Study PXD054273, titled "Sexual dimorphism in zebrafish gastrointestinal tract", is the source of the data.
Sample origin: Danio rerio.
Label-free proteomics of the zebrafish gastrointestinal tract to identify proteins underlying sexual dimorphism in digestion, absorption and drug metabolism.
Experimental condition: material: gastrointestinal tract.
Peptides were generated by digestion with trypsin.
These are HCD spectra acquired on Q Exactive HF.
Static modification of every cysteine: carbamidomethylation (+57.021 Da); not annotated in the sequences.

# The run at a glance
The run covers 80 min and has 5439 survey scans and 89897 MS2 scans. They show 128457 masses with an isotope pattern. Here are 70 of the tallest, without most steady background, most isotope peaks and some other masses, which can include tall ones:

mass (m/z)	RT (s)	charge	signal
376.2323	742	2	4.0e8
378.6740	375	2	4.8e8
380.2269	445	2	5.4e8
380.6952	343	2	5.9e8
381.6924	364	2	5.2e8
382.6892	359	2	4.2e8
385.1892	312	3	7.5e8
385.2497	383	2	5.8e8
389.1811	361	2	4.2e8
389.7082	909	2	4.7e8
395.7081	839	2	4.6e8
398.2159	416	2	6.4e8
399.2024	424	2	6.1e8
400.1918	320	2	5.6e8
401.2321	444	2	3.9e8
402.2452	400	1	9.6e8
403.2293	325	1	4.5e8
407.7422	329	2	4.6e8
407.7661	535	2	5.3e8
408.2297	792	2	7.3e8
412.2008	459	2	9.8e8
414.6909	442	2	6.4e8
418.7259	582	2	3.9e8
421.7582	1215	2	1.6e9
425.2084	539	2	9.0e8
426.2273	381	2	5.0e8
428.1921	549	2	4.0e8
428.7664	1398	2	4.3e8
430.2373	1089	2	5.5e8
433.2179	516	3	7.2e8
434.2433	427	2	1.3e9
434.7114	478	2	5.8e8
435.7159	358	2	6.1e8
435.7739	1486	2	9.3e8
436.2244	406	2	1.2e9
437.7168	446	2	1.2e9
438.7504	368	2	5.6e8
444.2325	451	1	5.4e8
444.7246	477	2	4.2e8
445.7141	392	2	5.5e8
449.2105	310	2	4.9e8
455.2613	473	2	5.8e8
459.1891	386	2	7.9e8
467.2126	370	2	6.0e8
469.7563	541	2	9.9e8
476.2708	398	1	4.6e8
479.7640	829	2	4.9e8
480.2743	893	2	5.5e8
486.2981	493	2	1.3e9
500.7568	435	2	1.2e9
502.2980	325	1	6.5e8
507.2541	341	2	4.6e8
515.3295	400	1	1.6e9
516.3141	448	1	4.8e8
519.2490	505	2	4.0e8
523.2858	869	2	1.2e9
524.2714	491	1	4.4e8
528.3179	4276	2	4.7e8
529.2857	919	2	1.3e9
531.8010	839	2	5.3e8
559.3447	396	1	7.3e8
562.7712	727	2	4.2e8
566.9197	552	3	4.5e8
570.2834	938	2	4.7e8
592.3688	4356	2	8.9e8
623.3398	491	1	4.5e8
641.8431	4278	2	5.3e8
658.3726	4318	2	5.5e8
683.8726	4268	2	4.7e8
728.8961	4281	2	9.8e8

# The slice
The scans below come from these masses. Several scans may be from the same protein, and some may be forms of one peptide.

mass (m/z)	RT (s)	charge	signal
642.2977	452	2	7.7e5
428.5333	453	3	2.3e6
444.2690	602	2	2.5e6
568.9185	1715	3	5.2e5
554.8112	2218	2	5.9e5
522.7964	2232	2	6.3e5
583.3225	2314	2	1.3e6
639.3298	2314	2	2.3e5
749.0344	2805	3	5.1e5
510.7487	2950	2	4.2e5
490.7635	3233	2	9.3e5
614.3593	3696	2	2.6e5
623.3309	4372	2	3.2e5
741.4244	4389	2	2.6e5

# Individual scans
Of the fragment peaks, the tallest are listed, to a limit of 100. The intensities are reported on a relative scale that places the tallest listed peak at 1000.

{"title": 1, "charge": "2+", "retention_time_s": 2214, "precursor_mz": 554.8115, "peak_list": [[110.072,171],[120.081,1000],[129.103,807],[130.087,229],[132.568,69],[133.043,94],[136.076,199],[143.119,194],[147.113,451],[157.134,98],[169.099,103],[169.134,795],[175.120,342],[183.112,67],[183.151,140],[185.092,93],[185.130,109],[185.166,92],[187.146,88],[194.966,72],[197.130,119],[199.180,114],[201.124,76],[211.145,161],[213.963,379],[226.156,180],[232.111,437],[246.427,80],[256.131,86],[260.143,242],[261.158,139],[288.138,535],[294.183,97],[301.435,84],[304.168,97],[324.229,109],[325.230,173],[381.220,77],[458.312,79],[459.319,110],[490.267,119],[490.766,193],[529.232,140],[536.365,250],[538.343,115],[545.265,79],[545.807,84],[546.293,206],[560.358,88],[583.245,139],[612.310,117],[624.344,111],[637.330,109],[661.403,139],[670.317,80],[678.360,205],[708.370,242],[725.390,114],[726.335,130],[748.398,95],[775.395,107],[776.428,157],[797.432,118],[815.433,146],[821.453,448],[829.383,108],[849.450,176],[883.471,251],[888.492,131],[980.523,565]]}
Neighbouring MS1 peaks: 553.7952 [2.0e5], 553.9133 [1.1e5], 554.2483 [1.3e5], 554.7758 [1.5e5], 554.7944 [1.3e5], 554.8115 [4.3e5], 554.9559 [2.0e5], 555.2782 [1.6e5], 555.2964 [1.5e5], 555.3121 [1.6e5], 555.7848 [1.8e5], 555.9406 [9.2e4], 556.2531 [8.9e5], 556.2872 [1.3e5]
Likeliest peptide: KPSAIGNFFK (prob. 0.99)
Assigned peaks:
F immonium: 120.081
y1-H2O: 129.103
y1-NH3: 130.087
y1: 147.113
b2: 226.156
int(PSA): 256.131
y2: 294.183
y9(2+): 490.766
parent-H2O(2+): 545.807
parent-NH3(2+): 546.293
y5: 612.310
y6-NH3: 708.370
y6: 725.390
b8-H2O: 797.432
b8: 815.433
y8: 883.471
y9: 980.523

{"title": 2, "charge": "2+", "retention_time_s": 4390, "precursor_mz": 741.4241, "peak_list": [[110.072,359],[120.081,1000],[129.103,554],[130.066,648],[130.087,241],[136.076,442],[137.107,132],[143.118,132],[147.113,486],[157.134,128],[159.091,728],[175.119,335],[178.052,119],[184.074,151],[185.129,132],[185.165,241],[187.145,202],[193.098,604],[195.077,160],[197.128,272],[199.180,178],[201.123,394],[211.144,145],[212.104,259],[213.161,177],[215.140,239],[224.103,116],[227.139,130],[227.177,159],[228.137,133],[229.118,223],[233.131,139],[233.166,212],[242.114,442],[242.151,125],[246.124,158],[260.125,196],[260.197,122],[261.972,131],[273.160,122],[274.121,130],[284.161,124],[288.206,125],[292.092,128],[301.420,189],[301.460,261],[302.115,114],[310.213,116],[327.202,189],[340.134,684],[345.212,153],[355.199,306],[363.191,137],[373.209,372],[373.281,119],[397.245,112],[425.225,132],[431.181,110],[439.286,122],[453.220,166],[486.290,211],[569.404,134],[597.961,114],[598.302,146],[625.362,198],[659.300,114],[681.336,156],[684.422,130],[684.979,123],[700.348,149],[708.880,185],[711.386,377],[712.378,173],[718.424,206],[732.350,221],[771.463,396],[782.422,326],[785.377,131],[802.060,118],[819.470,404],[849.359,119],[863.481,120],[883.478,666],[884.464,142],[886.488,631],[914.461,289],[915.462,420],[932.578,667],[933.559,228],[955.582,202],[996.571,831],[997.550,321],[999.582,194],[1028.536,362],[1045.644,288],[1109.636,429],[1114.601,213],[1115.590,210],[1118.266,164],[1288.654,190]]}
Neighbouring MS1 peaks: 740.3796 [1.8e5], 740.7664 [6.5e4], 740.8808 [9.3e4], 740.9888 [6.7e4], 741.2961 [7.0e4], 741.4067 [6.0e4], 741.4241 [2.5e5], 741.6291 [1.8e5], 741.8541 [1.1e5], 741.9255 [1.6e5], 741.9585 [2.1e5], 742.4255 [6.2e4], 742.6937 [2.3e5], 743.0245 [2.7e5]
Likeliest peptide: ASTLILTAIYM[Oxidation]IR (prob. 0.99)
Assigned peaks:
Y immonium: 136.076
y1: 175.119
b3-H2O: 242.114
b3: 260.125
y2: 288.206
a4: 345.212
b4-H2O: 355.199
b4: 373.209
b5: 486.290
y4: 598.302
y5: 711.386
y6-CH4SO: 718.424
b8: 771.463
y6: 782.422
y7-CH4SO: 819.470
y7: 883.478
y8: 996.571
y9-CH4SO: 1045.644
y9: 1109.636

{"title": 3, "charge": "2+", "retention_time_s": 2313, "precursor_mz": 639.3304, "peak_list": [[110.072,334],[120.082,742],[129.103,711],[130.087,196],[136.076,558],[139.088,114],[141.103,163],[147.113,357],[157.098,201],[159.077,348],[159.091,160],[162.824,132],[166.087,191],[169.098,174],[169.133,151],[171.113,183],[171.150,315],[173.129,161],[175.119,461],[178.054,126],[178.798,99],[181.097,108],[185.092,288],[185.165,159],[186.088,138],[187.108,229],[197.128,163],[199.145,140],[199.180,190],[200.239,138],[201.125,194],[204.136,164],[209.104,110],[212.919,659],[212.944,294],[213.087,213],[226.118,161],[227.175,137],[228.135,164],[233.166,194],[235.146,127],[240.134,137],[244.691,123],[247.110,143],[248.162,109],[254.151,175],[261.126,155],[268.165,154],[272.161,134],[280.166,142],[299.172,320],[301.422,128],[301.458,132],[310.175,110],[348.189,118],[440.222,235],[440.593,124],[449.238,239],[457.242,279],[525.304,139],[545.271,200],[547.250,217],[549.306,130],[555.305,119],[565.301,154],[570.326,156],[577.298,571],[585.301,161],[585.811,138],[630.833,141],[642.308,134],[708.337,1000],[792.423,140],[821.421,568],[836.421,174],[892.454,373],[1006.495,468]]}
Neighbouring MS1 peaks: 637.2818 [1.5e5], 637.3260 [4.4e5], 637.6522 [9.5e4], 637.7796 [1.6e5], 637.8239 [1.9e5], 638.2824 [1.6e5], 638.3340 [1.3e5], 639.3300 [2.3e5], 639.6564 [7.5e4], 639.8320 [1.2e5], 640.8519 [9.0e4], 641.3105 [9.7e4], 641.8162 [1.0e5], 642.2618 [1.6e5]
Likeliest peptide: TGLNAIMGATGSGK (prob. 0.99)
Assigned peaks:
y1-H2O: 129.103
y1-NH3: 130.087
y1: 147.113
b2: 159.077
y2-NH3: 187.108
y2: 204.136
b3-H2O: 254.151
b3: 272.161
int(LNA): 299.172
y4: 348.189
y5: 449.238
b5: 457.242
b6: 570.326
y7: 577.298
y8: 708.337
y9: 821.421
y10: 892.454
y11: 1006.495

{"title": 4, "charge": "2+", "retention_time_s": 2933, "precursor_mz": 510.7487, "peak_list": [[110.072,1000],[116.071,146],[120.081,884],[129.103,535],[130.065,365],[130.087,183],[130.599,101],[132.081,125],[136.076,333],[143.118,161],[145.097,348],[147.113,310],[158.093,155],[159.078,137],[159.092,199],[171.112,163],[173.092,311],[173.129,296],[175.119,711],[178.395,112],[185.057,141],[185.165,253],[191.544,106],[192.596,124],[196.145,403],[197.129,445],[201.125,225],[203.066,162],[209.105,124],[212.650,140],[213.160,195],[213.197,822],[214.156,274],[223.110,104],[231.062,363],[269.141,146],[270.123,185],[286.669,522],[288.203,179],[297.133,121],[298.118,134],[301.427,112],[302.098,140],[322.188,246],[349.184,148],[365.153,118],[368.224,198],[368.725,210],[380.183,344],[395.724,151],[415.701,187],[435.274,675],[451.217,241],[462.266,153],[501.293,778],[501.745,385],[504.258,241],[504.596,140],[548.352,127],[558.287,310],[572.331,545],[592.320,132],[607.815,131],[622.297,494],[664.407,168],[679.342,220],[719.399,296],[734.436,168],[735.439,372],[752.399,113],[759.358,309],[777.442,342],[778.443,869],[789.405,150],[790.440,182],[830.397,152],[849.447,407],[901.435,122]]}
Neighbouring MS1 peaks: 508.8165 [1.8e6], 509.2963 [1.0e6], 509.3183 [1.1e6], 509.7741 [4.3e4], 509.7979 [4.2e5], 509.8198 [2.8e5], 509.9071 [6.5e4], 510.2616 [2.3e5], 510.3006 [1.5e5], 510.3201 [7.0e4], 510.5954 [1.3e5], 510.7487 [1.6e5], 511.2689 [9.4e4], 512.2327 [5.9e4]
Likeliest peptide: DDAFHIFR (prob. 0.99)
Assigned peaks:
H immonium: 110.072
F immonium: 120.081
y1-NH3: 158.093
y1: 175.119
a2: 203.066
b2: 231.062
y4(2+): 286.669
b3: 302.098
y2: 322.188
y6(2+): 395.724
y3: 435.274
parent-H2O(2+): 501.745
y4: 572.331
y5: 719.399
y6: 790.440

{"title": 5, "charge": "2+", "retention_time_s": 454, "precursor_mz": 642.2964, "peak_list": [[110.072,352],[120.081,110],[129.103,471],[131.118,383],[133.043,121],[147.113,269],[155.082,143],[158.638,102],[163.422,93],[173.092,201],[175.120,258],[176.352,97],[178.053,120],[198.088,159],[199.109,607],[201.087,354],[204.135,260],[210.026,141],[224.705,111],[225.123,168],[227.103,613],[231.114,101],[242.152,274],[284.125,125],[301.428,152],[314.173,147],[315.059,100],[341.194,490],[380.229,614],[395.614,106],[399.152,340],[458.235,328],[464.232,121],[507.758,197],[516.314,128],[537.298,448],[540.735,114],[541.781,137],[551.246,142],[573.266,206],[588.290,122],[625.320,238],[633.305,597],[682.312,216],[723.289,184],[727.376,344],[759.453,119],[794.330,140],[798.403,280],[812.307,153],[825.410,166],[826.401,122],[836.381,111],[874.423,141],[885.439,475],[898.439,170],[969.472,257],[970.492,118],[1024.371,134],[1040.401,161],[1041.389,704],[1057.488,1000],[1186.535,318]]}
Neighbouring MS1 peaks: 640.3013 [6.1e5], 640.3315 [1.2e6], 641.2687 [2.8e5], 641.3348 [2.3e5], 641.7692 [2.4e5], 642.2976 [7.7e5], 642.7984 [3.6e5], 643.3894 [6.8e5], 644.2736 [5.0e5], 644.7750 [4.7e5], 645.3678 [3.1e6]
Likeliest peptide: PEGDSAGESIHGK (prob. 0.99)
Assigned peaks:
H immonium: 110.072
y1-H2O: 129.103
y1: 147.113
a2: 199.109
y2: 204.135
b2: 227.103
b3: 284.125
y3: 341.194
b4: 399.152
b11(2+): 540.735
y7: 727.376
b9-H2O: 812.307
y9: 885.439
y11: 1057.488
y12: 1186.535

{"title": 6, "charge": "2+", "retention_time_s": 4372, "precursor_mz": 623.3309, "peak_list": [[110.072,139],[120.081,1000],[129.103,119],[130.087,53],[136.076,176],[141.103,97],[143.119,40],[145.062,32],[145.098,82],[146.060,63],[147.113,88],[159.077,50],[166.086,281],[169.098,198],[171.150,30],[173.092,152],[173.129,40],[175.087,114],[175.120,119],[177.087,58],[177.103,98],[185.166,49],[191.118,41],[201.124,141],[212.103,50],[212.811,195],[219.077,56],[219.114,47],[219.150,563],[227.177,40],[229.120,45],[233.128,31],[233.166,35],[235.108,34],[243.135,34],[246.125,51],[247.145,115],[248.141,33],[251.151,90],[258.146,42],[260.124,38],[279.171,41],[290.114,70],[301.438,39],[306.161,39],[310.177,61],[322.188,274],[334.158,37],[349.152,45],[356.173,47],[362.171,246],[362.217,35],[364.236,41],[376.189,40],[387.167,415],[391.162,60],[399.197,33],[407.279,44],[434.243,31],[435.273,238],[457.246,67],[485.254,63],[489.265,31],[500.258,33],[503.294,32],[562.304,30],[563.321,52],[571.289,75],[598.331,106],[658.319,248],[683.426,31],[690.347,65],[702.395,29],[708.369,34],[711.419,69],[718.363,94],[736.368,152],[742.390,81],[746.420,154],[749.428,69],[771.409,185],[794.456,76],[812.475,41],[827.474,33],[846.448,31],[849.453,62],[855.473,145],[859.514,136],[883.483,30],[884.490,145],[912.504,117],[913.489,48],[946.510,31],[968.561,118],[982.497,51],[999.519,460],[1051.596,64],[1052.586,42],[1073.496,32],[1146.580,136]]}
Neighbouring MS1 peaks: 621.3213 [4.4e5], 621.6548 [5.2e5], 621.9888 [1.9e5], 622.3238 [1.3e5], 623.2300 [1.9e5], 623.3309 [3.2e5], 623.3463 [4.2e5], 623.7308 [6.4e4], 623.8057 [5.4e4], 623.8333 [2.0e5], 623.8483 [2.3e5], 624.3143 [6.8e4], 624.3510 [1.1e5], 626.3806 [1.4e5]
Likeliest peptide: VFDLLSNFYK (prob. 0.99)
Assigned peaks:
F immonium: 120.081
y1-H2O: 129.103
y1-NH3: 130.087
Y immonium: 136.076
y1: 147.113
a2: 219.150
b2: 247.145
y2: 310.177
int(SNF): 349.152
b3: 362.171
int(FDL): 376.189
y3: 457.246
y8(2+): 500.258
y4: 571.289
y5: 658.319
y6: 771.409
y7: 884.490
y8-NH3: 982.497
y8: 999.519
y9: 1146.580

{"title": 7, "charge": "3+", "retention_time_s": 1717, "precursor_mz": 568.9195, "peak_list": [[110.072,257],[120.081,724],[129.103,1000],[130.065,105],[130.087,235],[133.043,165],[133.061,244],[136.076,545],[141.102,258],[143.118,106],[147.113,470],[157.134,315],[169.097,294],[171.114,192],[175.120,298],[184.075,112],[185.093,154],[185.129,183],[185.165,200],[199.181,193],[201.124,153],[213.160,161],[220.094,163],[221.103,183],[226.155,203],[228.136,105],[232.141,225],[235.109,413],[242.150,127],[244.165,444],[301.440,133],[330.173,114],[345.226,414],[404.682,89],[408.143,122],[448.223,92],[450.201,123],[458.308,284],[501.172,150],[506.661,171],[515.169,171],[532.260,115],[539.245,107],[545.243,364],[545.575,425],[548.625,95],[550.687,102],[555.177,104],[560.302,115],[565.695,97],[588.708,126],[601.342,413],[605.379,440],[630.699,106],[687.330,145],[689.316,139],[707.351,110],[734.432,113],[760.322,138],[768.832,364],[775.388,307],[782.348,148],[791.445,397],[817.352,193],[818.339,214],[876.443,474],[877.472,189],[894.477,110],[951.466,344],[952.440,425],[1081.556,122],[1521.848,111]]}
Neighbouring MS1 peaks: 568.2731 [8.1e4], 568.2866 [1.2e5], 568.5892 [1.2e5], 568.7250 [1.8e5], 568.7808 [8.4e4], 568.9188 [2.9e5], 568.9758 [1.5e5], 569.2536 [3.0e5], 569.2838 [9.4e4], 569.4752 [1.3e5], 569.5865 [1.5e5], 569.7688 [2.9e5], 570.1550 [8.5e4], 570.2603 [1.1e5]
Likeliest peptide: APCCHQCGEFIIGR (prob. 0.99)
Assigned peaks:
H immonium: 110.072
F immonium: 120.081
C(cam) immonium: 133.043
a2: 141.102
b2: 169.097
y1: 175.120
y2: 232.141
y3: 345.226
y4: 458.308
y13(3+): 545.243
y13(3+) 13C: 545.575
b9(2+): 550.687
y5: 605.379
y6: 734.432
y12-NH3(2+): 760.322
y12(2+): 768.832
y7: 791.445
y13(2+): 817.352
y8: 951.466

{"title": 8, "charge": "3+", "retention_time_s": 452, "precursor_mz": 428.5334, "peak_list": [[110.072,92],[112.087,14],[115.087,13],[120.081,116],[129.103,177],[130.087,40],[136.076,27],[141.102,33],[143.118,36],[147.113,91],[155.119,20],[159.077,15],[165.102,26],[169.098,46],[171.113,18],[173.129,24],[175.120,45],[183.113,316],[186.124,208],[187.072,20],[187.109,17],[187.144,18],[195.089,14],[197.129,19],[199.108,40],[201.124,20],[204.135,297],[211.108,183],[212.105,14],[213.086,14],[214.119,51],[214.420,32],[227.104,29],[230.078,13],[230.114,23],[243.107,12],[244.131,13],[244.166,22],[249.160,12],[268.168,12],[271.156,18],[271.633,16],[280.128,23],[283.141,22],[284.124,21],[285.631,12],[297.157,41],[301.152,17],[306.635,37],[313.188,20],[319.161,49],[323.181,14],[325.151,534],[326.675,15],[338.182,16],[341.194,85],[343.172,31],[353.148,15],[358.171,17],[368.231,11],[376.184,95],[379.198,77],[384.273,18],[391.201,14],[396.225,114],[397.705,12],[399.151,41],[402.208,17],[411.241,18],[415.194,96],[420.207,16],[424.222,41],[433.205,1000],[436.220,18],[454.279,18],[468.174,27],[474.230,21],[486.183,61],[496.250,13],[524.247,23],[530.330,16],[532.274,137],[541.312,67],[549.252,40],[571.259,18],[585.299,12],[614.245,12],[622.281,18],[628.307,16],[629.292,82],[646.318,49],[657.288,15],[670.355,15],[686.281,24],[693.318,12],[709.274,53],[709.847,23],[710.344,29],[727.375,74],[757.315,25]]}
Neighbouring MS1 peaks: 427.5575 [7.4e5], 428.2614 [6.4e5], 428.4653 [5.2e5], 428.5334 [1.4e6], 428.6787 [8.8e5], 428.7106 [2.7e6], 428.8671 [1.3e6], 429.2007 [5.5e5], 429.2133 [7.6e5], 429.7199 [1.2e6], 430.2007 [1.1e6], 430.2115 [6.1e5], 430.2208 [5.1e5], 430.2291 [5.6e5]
Same neutral mass as scan 5, in a different charge state and at about the same time. Shared peaks include scan 5's b2, b3, b4, y1, y2, y3 and y7.
Likeliest peptide: PEGDSAGESIHGK (prob. 0.99)
Assigned peaks:
H immonium: 110.072
y1-H2O: 129.103
y1-NH3: 130.087
y1: 147.113
y2-H2O: 186.124
y2-NH3: 187.109
a2: 199.108
y2: 204.135
b2: 227.104
y5(2+): 271.156
b3: 284.124
y3-H2O: 323.181
y6-H2O(2+): 326.675
y3: 341.194
y8-NH3(2+): 391.201
b4: 399.151
y4: 454.279
b5-H2O: 468.174
b5: 486.183
y5: 541.312
b7: 614.245
y6: 670.355
y7-NH3: 710.344
y7: 727.375

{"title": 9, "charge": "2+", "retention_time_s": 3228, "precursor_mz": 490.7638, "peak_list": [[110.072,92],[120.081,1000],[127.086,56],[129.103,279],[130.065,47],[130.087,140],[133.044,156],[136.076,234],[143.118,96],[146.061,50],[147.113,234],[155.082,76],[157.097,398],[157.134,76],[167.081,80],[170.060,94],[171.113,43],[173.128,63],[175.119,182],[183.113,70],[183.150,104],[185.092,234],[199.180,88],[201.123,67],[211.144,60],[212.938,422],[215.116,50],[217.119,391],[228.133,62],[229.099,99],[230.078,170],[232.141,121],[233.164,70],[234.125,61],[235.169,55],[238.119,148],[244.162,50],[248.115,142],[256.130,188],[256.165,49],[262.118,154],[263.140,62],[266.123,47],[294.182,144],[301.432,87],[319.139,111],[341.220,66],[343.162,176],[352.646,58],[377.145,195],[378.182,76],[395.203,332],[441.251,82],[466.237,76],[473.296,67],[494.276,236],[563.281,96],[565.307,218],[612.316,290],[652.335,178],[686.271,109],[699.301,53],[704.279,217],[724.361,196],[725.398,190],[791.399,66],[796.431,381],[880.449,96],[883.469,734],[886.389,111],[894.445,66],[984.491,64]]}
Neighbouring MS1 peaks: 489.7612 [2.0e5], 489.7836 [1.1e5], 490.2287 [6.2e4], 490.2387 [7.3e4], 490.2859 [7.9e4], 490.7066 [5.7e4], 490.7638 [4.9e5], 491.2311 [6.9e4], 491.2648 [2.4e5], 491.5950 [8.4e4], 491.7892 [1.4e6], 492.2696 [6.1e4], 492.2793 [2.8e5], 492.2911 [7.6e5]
Relative to scan 1, this peptide measures about 128.10 Da lighter. Recurring here: scan 1's y1, y2, y5, y6 and y8.
Likeliest peptide: PSAIGNFFK (prob. 0.99)
Assigned peaks:
F immonium: 120.081
y1-H2O: 129.103
y1-NH3: 130.087
y1: 147.113
a2: 157.097
b2-H2O: 167.081
b2: 185.092
a3: 228.133
b3-H2O: 238.119
b3: 256.130
y2: 294.182
int(GNF): 319.139
y3: 441.251
y5: 612.316
y6: 725.398
y7: 796.431
y8: 883.469

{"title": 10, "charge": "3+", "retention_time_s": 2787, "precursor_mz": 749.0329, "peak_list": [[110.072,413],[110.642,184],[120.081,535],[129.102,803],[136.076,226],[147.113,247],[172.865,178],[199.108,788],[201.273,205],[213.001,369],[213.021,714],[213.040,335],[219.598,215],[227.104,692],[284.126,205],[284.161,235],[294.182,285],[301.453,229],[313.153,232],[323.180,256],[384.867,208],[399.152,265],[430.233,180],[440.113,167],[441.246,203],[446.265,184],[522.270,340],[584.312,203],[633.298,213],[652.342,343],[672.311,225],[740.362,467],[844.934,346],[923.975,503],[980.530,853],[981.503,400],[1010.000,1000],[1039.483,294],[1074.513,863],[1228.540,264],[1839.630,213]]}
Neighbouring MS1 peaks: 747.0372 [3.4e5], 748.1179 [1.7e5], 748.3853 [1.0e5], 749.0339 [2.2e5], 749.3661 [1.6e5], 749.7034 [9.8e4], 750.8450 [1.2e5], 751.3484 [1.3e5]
Compared with scan 8, the neutral mass is about 961.50 Da heavier. Shared peaks include that scan's b2, b3, b4 and y1.
Likeliest peptide: PEGDSAGESIHGKPSAIGNFFK (prob. 0.90)
Assigned peaks:
H immonium: 110.072
F immonium: 120.081
y1-H2O: 129.102
y1: 147.113
a2: 199.108
b2: 227.104
b3: 284.126
y2: 294.182
int(HGK): 323.180
b4: 399.152
y3: 441.246
b13(2+): 633.298
y16(2+): 844.934
y18(2+): 923.975
y9: 980.530
y19(2+): 981.503
y20(2+): 1010.000
y21(2+): 1074.513

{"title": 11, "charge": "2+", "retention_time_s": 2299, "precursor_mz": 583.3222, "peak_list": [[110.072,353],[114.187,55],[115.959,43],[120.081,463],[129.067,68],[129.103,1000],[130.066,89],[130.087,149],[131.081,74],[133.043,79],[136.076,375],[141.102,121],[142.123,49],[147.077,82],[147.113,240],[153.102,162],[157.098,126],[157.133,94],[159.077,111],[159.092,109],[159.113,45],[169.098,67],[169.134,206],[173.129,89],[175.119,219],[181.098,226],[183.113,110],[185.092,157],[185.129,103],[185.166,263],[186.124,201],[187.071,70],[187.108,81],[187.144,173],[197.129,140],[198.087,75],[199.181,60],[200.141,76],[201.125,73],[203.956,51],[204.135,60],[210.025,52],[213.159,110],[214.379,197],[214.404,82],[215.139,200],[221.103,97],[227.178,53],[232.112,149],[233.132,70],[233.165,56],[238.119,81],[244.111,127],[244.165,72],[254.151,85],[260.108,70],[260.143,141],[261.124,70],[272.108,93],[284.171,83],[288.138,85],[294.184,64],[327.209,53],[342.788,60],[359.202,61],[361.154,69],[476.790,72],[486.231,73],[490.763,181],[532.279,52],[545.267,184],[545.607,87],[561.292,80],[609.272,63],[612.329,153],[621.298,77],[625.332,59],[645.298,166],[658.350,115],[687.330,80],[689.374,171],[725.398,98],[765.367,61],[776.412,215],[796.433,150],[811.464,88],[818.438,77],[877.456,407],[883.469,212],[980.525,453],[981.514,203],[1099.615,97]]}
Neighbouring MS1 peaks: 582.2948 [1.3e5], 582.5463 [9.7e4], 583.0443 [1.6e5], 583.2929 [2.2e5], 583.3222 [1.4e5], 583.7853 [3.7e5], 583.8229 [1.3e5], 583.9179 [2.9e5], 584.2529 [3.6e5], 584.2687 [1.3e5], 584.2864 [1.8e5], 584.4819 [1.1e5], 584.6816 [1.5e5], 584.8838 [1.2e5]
Compared with scan 1, this peptide measures about 57.02 Da heavier. Shared peaks include that scan's y1, y2, y8, y9 and y9(2+).
Likeliest peptide: GKPSAIGNFFK (prob. 0.99)
Assigned peaks:
F immonium: 120.081
y1-H2O: 129.103
y1-NH3: 130.087
y1: 147.113
b2-NH3: 169.098
b2: 186.124
y2: 294.184
y9(2+): 490.763
b8: 725.398
y7: 796.433
y8: 883.469
y9: 980.525

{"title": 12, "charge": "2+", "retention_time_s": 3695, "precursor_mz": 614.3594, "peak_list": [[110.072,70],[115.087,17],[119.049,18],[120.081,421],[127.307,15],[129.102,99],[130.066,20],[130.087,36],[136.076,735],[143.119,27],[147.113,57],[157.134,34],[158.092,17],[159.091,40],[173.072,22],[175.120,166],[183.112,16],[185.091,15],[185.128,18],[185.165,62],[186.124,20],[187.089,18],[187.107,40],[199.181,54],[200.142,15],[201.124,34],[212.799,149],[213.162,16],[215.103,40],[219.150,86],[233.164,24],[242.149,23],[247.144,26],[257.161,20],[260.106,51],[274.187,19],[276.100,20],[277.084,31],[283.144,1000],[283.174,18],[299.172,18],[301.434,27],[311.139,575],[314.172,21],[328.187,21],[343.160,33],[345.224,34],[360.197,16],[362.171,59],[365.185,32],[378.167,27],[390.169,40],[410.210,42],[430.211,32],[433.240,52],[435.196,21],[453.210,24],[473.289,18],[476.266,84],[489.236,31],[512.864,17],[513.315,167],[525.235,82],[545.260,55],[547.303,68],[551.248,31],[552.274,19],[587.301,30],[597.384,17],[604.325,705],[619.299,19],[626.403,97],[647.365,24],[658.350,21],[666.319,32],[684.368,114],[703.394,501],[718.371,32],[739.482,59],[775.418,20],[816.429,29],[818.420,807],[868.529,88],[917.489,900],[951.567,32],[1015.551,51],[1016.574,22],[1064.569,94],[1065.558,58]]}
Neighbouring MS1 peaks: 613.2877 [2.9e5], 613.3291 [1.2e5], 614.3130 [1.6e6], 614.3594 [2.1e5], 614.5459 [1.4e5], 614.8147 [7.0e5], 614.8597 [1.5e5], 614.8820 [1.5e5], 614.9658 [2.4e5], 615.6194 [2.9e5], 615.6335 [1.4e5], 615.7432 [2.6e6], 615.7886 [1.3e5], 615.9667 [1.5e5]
Likeliest peptide: LVM[Oxidation]ELLPAGLR (prob. 0.90)
Assigned peaks:
y1-NH3: 158.092
y1: 175.120
a2: 185.165
b2: 213.162
y5(2+): 257.161
y3: 345.224
b3: 360.197
b4: 489.236
y5: 513.315
y6: 626.403
y7: 739.482
y8: 868.529
y9-CH4SO: 951.567
y9: 1015.551
Probable co-eluting peptide: YFVDVGAMAVR (2+, m/z 614.31): y2 274.187, b2 311.139, b3 410.210, y4 476.266, b4 525.235, y5 547.303, y6 604.325, y7 703.394, y8 818.420, y9 917.489

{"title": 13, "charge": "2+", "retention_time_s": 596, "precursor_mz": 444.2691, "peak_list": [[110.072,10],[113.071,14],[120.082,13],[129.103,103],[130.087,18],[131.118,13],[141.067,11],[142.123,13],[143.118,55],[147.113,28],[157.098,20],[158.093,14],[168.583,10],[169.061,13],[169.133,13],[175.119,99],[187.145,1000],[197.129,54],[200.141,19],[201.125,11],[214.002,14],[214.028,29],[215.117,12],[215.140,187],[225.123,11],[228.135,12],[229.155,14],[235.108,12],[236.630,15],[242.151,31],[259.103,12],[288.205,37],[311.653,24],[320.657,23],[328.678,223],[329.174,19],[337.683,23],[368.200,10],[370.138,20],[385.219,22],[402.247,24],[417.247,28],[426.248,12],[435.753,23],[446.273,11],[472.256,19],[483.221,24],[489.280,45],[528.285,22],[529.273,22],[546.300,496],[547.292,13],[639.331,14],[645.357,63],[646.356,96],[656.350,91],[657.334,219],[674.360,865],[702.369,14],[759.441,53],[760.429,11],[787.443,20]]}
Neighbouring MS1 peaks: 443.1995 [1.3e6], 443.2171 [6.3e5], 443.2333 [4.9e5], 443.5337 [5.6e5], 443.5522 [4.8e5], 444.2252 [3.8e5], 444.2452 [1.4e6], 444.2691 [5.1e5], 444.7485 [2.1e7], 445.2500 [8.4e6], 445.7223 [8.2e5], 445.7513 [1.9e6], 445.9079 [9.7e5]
Likeliest peptide: KLAETLGR (prob. 0.70); or QLLSSALR (prob. 0.20)
Assigned peaks, assuming the first:
y1-NH3: 158.093
y1: 175.119
y2-NH3: 215.117
parent-NH3(2+): 435.753
y4: 446.273
y6: 646.356
y7: 759.441

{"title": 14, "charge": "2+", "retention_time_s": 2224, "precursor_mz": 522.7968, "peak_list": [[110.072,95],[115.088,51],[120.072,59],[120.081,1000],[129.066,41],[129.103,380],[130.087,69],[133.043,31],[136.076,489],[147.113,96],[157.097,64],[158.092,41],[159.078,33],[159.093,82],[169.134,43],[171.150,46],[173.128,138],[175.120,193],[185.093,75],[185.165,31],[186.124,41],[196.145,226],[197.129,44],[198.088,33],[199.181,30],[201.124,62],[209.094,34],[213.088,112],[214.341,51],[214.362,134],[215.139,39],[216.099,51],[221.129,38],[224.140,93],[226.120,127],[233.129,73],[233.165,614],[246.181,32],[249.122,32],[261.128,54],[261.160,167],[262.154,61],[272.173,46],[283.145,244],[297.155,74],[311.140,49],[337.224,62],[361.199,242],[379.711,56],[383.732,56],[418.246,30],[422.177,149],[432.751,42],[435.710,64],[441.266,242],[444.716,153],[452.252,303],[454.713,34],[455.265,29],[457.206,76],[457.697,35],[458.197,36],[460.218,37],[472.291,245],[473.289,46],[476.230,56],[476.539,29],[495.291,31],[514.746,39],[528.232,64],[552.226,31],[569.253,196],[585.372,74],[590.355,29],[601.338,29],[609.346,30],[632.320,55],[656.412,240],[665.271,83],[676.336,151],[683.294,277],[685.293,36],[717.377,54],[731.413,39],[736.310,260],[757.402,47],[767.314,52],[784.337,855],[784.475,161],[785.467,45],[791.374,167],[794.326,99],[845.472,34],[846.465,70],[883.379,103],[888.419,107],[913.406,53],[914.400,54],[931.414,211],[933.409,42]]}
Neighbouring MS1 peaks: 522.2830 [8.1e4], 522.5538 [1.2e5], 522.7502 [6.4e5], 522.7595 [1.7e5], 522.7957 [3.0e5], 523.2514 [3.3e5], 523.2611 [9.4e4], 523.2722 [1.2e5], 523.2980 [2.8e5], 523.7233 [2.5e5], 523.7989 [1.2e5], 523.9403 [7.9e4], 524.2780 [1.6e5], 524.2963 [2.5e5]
Likeliest peptide: YPQAIPSIR (prob. 0.99)
Assigned peaks:
Y immonium: 136.076
y1-NH3: 158.092
y1: 175.120
a2: 233.129
b2: 261.128
y7-H2O(2+): 383.732
y8-NH3(2+): 432.751
y8(2+): 441.266
y4-NH3: 455.265
b4: 460.218
y4: 472.291
y5: 585.372
y6: 656.412
b7: 757.402
y7: 784.475

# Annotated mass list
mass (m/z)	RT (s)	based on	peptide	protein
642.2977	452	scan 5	PEGDSAGESIHGK	rer1
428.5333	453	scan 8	PEGDSAGESIHGK	rer1
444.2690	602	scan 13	KLAETLGR (uncertain)	lims1, if the peptide is right
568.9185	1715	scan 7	APCCHQCGEFIIGR	lims1
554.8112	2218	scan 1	KPSAIGNFFK	rer1
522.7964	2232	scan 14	YPQAIPSIR	slc5a11
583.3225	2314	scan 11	GKPSAIGNFFK	rer1
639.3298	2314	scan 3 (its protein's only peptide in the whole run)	TGLNAIMGATGSGK	abcg2b (rests on one peptide)
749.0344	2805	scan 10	PEGDSAGESIHGKPSAIGNFFK	rer1
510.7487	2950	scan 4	DDAFHIFR	slc5a11
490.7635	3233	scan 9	PSAIGNFFK	rer1
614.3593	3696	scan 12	LVM[Oxidation]ELLPAGLR	slc5a11
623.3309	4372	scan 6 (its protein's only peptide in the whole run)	VFDLLSNFYK	si:ch211-255g12.8 (rests on one peptide)
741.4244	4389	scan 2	ASTLILTAIYM[Oxidation]IR	rer1

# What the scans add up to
- Scans 1, 2, 5, 8, 9, 10 and 11: 6 peptides of Protein RER1 (rer1, Q6PE45). These scans cover residues 2-23 and 45-57 of its 196 residues.
- Scans 4, 12 and 14: 3 peptides of Sodium/myo-inositol cotransporter 2 (slc5a11, Q5U3A9). These scans cover residues 236-244, 255-262 and 364-374 of its 668 residues.